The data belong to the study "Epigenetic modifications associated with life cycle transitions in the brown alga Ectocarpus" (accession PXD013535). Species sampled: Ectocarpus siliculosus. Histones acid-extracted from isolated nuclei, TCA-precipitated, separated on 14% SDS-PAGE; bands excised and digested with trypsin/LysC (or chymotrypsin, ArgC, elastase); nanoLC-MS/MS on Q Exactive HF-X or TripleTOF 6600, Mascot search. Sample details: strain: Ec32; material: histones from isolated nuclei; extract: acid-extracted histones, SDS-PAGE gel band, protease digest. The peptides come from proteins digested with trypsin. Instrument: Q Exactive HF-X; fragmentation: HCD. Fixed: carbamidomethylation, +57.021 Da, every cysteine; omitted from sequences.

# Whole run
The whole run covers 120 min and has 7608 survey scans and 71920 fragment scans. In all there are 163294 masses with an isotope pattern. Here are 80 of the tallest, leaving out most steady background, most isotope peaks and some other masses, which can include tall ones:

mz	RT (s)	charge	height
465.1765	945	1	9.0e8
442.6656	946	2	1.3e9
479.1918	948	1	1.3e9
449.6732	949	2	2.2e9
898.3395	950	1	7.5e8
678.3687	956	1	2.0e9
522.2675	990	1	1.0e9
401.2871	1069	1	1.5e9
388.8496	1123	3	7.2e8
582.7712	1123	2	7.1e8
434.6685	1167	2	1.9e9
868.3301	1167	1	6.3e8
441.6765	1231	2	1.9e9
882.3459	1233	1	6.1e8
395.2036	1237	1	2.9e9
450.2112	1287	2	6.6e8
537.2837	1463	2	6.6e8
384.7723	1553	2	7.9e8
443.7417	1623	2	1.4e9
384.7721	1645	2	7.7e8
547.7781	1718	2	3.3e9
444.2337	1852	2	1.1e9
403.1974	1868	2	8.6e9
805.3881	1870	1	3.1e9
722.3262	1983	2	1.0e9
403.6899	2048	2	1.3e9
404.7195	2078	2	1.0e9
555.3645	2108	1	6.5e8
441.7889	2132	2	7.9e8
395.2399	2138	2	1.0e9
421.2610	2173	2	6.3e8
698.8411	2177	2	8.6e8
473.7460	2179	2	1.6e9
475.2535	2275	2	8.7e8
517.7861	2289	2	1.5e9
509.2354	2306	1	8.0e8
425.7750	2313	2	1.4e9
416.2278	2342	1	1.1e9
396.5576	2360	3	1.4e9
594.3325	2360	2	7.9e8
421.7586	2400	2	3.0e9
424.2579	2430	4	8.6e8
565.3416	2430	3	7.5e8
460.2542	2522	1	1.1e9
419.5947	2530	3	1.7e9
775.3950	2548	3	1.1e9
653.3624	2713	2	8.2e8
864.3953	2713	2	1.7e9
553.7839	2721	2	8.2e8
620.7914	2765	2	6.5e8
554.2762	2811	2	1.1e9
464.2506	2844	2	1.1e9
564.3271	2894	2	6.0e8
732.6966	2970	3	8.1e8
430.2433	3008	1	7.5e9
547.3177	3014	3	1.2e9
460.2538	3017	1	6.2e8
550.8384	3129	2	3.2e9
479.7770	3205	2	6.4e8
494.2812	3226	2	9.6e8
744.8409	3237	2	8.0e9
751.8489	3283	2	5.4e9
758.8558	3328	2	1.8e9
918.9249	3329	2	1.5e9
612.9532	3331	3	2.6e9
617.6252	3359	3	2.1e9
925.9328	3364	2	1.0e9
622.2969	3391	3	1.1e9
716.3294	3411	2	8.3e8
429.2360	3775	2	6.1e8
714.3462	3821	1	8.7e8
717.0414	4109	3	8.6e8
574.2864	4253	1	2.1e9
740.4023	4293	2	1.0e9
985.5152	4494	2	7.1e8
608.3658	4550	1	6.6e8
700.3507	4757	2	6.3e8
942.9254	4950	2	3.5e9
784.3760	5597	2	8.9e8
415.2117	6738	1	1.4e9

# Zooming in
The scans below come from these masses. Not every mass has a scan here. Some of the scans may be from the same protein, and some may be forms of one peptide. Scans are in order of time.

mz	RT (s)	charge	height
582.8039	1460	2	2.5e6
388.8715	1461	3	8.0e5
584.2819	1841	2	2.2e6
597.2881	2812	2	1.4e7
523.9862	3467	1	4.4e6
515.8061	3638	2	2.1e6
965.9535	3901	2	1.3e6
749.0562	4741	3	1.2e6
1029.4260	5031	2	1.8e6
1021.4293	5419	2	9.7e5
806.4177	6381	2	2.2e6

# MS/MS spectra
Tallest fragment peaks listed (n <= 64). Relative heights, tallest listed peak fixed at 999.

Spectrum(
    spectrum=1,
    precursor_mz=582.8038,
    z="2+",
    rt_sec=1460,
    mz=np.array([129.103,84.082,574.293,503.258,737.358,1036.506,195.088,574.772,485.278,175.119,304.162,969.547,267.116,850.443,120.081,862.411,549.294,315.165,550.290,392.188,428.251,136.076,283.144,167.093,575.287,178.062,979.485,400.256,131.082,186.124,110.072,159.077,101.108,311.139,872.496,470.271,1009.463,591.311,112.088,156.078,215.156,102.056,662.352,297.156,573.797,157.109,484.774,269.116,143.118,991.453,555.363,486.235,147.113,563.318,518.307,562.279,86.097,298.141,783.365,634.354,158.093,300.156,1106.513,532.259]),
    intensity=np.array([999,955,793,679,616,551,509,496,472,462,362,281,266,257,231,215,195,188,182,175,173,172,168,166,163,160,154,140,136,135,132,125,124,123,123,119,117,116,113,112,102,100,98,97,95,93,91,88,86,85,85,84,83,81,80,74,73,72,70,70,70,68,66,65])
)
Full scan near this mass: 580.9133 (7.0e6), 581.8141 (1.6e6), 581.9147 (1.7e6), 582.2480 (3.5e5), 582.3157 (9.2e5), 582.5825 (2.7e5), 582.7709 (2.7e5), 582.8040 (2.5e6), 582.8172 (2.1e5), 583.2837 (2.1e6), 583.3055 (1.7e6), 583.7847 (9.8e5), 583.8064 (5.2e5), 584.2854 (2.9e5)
Peptide: KGELYAPGSSR (confidence 99%)
Annotated peaks:
* 175.12 = y1 +R
* 503.26 = y5
* 574.29 = y6 +A
* 737.36 = y7 +Y
* 850.44 = y8 +L
* 979.49 = y9 +E
* 1036.51 = y10 +G
* 186.12 = b2 +KG
* 315.17 = b3 +E
* 428.25 = b4 +L
* 591.31 = b5 +Y
* 662.35 = b6 +A
* 157.11 = y1-H2O
* 158.09 = y1-NH3
* 486.24 = y5-NH3
* 297.16 = b3-H2O
* 298.14 = b3-NH3
* 101.11 = a1
* 400.26 = a4
* 563.32 = a5
* 634.35 = a6
* 573.80 = p-H2O²⁺
* 300.16 = internal GEL
* 84.08 = imm. K-NH3
* 86.10 = imm. L/I
* 102.06 = imm. E
* 112.09 = imm. R-NH3
* 136.08 = imm. Y

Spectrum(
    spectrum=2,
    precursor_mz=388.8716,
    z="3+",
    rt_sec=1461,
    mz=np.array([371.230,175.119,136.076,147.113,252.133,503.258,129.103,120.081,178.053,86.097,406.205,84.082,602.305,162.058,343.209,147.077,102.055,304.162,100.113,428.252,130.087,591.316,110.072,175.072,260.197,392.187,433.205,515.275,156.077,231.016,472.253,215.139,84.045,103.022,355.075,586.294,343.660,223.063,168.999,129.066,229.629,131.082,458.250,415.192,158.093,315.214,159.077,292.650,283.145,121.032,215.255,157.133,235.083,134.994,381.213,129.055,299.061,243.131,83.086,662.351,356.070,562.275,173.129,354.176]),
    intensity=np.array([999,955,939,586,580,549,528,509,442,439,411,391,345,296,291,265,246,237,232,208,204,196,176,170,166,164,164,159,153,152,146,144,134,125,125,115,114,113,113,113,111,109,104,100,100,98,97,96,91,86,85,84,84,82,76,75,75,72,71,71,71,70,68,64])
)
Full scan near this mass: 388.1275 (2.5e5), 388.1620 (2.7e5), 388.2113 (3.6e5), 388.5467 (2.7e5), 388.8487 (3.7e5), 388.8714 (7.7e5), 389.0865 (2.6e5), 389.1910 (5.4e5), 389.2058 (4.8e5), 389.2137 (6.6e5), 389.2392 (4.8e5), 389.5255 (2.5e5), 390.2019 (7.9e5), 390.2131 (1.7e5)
Same neutral mass as scan 1, at another charge and at about the same time. Recurring here: scan 1's b4, b5, b6, y1 and y5.
Peptide: KGELYAPGSSR (confidence 99%)
Annotated peaks:
* 175.12 = y1 +R
* 406.21 = y4 +GSS
* 503.26 = y5 +P
* 252.13 = y5²⁺
* 428.25 = b4
* 591.32 = b5 +Y
* 662.35 = b6 +A
* 158.09 = y1-NH3
* 243.13 = y5-H2O²⁺
* 84.05 = imm. E-H2O
* 84.08 = imm. K-NH3
* 86.10 = imm. L/I
* 102.06 = imm. E
* 136.08 = imm. Y

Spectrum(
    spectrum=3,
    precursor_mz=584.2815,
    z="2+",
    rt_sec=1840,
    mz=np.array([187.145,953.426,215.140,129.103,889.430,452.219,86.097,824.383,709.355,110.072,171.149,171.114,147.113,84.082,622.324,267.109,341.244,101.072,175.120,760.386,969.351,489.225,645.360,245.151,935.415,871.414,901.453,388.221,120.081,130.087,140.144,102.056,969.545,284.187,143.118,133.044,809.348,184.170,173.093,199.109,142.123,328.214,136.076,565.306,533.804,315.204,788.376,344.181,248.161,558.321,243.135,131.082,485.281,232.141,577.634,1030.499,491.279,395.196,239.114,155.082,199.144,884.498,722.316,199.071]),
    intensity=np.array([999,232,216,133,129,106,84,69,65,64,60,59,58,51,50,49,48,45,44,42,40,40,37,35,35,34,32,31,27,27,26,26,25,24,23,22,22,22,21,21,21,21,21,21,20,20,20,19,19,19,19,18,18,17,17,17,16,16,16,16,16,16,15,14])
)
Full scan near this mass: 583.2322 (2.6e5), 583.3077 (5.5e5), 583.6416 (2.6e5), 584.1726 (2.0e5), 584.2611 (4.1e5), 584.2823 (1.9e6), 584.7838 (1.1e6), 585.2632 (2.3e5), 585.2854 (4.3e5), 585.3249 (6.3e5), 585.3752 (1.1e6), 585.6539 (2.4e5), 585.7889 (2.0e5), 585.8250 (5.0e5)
Peptide: HEIALDGPCR (confidence 70%)
Annotated peaks:
* 175.12 = y1 +R
* 489.23 = y4 +GPC
* 788.38 = y7 +ALD
* 901.45 = y8 +I
* 1030.50 = y9 +E
* 267.11 = b2 +HE
* 239.11 = a2
* 86.10 = imm. L/I
* 102.06 = imm. E
* 110.07 = imm. H
* 133.04 = imm. C(cam)

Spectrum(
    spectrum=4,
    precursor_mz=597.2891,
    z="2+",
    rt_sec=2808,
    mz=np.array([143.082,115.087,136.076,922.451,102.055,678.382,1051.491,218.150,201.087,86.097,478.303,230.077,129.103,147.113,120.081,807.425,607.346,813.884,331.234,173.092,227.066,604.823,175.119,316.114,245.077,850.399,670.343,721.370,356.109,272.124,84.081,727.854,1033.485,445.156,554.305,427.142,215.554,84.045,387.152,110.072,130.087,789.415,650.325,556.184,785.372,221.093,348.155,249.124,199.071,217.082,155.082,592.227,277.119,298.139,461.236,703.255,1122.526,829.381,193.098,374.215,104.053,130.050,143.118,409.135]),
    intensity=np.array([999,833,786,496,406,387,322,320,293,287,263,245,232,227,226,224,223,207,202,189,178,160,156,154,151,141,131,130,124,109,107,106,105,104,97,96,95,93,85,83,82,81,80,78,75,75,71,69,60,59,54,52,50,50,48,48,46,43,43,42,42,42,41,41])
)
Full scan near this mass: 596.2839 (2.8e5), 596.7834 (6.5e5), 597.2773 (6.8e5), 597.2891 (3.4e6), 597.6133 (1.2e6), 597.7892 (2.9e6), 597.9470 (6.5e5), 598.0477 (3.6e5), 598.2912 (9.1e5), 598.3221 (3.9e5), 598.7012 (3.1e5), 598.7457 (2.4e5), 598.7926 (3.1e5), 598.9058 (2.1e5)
Peptide: AAEDEAEFLAK (confidence 99%)
Annotated peaks:
* 147.11 = y1 +K
* 218.15 = y2 +A
* 331.23 = y3 +L
* 478.30 = y4 +F
* 607.35 = y5 +E
* 678.38 = y6 +A
* 807.43 = y7 +E
* 922.45 = y8 +D
* 1051.49 = y9 +E
* 1122.53 = y10 +A
* 143.08 = b2 +AA
* 272.12 = b3 +E
* 387.15 = b4 +D
* 129.10 = y1-H2O
* 130.09 = y1-NH3
* 789.42 = y7-H2O
* 1033.49 = y9-H2O
* 115.09 = a2
* 173.09 = internal AE-CO
* 201.09 = internal AE
* 217.08 = internal ED-CO
* 227.07 = internal ED-H2O
* 245.08 = internal ED
* 249.12 = internal EF-CO
* 277.12 = internal EF
* 316.11 = internal AED
* 348.16 = internal AEF
* 445.16 = internal AEDE
* 461.24 = internal AEFL
* 84.05 = imm. E-H2O
* 84.08 = imm. K-NH3
* 86.10 = imm. L/I
* 102.06 = imm. E
* 120.08 = imm. F

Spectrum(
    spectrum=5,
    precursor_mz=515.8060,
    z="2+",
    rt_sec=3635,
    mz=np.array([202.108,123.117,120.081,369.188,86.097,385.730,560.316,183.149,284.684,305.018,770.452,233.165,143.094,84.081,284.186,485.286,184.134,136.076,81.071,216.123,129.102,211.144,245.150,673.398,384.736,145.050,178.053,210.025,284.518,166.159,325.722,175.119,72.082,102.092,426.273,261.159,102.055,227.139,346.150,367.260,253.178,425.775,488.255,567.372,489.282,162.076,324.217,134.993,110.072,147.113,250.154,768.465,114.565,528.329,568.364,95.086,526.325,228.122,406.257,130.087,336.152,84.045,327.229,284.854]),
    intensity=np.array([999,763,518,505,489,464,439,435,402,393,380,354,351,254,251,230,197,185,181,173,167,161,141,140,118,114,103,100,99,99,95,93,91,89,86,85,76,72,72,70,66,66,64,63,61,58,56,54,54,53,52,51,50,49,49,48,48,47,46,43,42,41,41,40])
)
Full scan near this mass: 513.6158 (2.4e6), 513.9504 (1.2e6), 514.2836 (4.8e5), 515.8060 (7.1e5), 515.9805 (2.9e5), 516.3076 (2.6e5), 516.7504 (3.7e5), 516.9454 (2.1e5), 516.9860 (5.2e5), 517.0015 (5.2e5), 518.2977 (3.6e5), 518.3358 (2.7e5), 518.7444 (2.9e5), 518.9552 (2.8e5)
Peptide: FLPIANISR (confidence 99%)
Annotated peaks:
* 175.12 = y1 +R
* 489.28 = y4 +NIS
* 560.32 = y5 +A
* 673.40 = y6 +I
* 770.45 = y7 +P
* 385.73 = y7²⁺
* 261.16 = b2 +FL
* 233.17 = a2
* 86.10 = imm. L/I
* 120.08 = imm. F

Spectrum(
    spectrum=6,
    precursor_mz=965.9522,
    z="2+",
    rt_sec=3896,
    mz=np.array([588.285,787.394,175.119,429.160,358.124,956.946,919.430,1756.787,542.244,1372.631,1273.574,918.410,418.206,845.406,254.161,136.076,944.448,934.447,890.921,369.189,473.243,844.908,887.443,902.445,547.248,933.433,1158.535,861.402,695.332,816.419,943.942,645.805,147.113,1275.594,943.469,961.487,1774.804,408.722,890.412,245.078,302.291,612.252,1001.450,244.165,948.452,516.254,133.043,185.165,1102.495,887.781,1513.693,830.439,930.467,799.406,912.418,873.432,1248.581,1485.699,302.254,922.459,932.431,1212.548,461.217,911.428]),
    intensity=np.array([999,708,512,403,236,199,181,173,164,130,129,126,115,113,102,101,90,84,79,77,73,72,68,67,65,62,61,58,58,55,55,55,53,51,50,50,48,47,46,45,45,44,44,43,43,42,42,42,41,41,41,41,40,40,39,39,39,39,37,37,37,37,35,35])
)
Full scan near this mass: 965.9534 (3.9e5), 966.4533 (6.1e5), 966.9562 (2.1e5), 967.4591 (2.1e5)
Peptide: [Acetyl]-AEDAIVDTEELREQDR (confidence 99%)
Annotated peaks:
* 175.12 = y1 +R
* 418.21 = y3 +QD
* 547.25 = y4 +E
* 588.29 = y9²⁺
* 645.81 = y10²⁺ +D
* 695.33 = y11²⁺ +V
* 787.39 = y13²⁺ +AI
* 844.91 = y14²⁺ +D
* 358.12 = b3 +[Acetyl]-AED
* 429.16 = b4 +A
* 542.24 = b5 +I
* 1513.69 = b13
* 1756.79 = b15 +QD
* 799.41 = y6-NH3
* 1158.54 = y9-NH3
* 1273.57 = y10-NH3
* 1372.63 = y11-NH3
* 1485.70 = y12-NH3
* 956.95 = p-H2O²⁺
* 245.08 = internal ED
* 845.41 = y14²⁺ iso1

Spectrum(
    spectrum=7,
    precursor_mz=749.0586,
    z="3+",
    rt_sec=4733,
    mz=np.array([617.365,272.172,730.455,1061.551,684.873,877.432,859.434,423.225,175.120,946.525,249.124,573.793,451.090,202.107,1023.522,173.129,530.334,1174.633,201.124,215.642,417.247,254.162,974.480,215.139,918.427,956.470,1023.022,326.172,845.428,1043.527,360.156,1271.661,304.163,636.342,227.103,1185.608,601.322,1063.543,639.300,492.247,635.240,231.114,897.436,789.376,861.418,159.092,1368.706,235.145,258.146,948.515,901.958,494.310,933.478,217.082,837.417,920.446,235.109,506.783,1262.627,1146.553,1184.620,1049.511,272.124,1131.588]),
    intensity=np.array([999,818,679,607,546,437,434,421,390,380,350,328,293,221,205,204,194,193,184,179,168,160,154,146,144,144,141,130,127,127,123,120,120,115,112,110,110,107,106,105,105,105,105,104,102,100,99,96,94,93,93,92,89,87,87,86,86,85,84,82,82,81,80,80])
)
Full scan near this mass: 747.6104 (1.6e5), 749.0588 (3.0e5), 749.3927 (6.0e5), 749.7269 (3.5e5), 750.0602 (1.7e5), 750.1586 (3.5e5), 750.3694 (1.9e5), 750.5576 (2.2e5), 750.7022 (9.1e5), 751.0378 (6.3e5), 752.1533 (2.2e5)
Peptide: EFTEKIEPPLDSEISLLER (confidence 99%)
Annotated peaks:
* 175.12 = y1 +R
* 304.16 = y2 +E
* 417.25 = y3 +L
* 530.33 = y4 +L
* 617.37 = y5 +S
* 730.46 = y6 +I
* 946.53 = y8 +SE
* 1061.55 = y9 +D
* 1174.63 = y10 +L
* 636.34 = y11²⁺ +P
* 684.87 = y12²⁺ +P
* 877.43 = b7
* 974.48 = b8 +P
* 1184.62 = b10 +PL
* 1043.53 = y9-H2O
* 360.16 = b3-H2O
* 859.43 = b7-H2O
* 956.47 = b8-H2O
* 249.12 = a2
* 173.13 = internal IS-CO
* 201.12 = internal IS
* 217.08 = internal SE
* 227.10 = internal EP
* 258.15 = internal EK
* 326.17 = internal PLD
* 423.23 = internal PPLD
* 639.30 = internal PPLDSE

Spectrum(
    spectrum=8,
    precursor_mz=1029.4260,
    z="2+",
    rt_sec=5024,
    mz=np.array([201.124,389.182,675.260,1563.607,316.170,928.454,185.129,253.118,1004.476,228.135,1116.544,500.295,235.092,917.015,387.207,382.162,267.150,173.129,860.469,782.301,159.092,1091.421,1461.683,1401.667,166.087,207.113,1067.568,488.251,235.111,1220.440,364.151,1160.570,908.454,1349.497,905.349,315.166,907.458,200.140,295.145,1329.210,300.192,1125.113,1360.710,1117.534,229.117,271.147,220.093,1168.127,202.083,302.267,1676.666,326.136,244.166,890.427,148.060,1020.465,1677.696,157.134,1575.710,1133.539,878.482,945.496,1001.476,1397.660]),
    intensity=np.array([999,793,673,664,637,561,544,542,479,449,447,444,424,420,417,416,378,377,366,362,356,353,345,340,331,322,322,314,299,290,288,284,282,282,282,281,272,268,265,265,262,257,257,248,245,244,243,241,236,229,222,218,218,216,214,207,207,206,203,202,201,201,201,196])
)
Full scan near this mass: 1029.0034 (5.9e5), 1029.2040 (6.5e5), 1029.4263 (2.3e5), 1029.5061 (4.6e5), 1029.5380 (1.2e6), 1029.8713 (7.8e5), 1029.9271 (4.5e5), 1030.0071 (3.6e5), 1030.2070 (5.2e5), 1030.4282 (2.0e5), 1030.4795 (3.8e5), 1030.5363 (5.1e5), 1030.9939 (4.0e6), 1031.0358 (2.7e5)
Peptide: VFHSGM[Oxidation]DDWEEVDIFSE (confidence 90%)
Annotated peaks:
* 148.06 = y1 +E
* 235.09 = y2 +S
* 382.16 = y3 +F
* 905.35 = b8
* 1091.42 = b9 +W
* 1349.50 = b11 +EE
* 675.26 = b11²⁺
* 1563.61 = b13 +VD
* 782.30 = b13²⁺
* 1676.67 = b14 +I
* 364.15 = y3-H2O
* 159.09 = imm. W

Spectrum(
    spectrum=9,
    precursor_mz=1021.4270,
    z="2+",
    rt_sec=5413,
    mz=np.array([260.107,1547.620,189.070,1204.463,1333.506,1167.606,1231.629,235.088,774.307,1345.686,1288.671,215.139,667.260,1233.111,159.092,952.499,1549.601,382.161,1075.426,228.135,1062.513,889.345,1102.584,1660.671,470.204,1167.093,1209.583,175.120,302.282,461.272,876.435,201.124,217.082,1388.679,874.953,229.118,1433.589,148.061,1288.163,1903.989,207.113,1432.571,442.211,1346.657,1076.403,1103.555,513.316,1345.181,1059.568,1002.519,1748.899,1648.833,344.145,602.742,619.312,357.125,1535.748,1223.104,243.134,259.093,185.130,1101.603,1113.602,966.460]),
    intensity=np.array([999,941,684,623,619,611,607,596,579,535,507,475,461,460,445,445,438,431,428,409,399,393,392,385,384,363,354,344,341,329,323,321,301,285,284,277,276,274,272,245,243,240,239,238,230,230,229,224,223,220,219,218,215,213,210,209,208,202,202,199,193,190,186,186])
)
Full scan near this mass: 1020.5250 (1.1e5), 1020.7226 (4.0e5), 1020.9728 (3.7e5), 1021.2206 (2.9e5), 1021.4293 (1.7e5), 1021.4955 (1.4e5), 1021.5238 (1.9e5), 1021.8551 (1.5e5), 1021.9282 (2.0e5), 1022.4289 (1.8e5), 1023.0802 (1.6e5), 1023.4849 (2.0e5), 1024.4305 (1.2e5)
Compared with scan 8, this peptide measures about 16.00 Da lighter. Shared peaks include that scan's y1, y2 and y3. Moved by the same mass, divided by the ion's charge: that scan's b8 to 889.35, b9 to 1075.43, b11 to 1333.51, b11²⁺ to 667.26, b13 to 1547.62.
Peptide: VFHSGMDDWEEVDIFSE (confidence 99%)
Annotated peaks:
* 148.06 = y1 +E
* 235.09 = y2 +S
* 382.16 = y3 +F
* 889.35 = b8
* 1075.43 = b9 +W
* 1204.46 = b10 +E
* 602.74 = b10²⁺
* 1333.51 = b11 +E
* 667.26 = b11²⁺
* 1432.57 = b12 +V
* 1547.62 = b13 +D
* 774.31 = b13²⁺
* 1660.67 = b14 +I
* 217.08 = y2-H2O
* 344.15 = internal EVD
* 159.09 = imm. W

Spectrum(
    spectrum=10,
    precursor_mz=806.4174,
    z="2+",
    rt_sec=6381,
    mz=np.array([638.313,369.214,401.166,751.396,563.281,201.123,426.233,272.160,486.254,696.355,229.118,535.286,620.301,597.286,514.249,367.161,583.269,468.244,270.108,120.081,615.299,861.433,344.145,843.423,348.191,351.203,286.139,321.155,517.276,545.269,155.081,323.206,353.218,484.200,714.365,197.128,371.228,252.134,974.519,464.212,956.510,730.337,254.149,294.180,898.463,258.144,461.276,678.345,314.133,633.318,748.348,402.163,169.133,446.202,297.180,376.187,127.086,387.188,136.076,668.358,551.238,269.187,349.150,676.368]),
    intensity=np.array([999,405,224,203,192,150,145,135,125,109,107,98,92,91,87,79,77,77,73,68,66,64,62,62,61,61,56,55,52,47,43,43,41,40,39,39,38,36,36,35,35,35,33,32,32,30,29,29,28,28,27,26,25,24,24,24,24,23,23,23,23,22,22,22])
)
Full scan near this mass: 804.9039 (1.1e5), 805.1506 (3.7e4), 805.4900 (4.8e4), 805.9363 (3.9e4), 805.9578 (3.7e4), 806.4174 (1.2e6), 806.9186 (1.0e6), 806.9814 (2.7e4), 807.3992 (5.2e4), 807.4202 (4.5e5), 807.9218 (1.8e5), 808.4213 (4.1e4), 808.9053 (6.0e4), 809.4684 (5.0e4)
Peptide: DLDGITVFIPDGPPVG (confidence 99%)
Annotated peaks:
* 272.16 = y3 +PVG
* 369.21 = y4 +P
* 426.23 = y5 +G
* 638.31 = y7 +PD
* 751.40 = y8 +I
* 898.46 = y9 +F
* 229.12 = b2 +DL
* 344.15 = b3 +D
* 401.17 = b4 +G
* 514.25 = b5 +I
* 615.30 = b6 +T
* 714.37 = b7 +V
* 861.43 = b8 +F
* 974.52 = b9 +I
* 254.15 = y3-H2O
* 351.20 = y4-H2O
* 620.30 = y7-H2O
* 597.29 = b6-H2O
* 696.36 = b7-H2O
* 843.42 = b8-H2O
* 956.51 = b9-H2O
* 201.12 = a2
* 486.25 = a5
* 127.09 = internal GP-CO
* 155.08 = internal GP
* 169.13 = internal PV-CO
* 197.13 = internal PV
* 252.13 = internal GPP
* 270.11 = internal PDG
* 286.14 = internal LDG
* 294.18 = internal PPV
* 348.19 = internal TVF
* 367.16 = internal PDGP
* 371.23 = internal GITV
* 387.19 = internal DGIT
* 461.28 = internal ITVF
* 464.21 = internal PDGPP
* 563.28 = internal PDGPPV
* 120.08 = imm. F

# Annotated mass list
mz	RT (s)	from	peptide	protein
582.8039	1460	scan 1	KGELYAPGSSR	2Fe-2S ferredoxin-type domain-containing protein (D7FRQ2)
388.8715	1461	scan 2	KGELYAPGSSR	2Fe-2S ferredoxin-type domain-containing protein (D7FRQ2)
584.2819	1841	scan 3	HEIALDGPCR (uncertain)	2Fe-2S ferredoxin-type domain-containing protein (D7FRQ2), if the peptide is right
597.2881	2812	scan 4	AAEDEAEFLAK	Uncharacterized protein (D7FV45)
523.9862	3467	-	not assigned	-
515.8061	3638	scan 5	FLPIANISR	Histone-like transcription factor (D8LI33)
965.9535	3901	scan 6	[Acetyl]-AEDAIVDTEELREQDR	Histone-like transcription factor (D8LI33)
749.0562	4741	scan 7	EFTEKIEPPLDSEISLLER	2Fe-2S ferredoxin-type domain-containing protein (D7FRQ2)
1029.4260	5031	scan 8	VFHSGM[Oxidation]DDWEEVDIFSE	Uncharacterized protein (D7FV45)
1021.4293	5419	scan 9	VFHSGMDDWEEVDIFSE	Uncharacterized protein (D7FV45)
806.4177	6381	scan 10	DLDGITVFIPDGPPVG	2Fe-2S ferredoxin-type domain-containing protein (D7FRQ2)

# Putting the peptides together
- Scans 1, 2, 7 and 10: 3 peptides of 2Fe-2S ferredoxin-type domain-containing protein (Esi_0217_0021, D7FRQ2). These scans cover residues 114-143 and 153-168 of its 168 residues. Scan 3 may belong here too.
- Scans 4, 8 and 9: 2 peptides of Uncharacterized protein (Esi_0287_0031, D7FV45). These scans cover residues 86-113 of its 113 residues.
- Scans 5 and 6: 2 peptides of Histone-like transcription factor (Esi_0201_0037, D8LI33). These scans cover residues 2-26 of its 153 residues.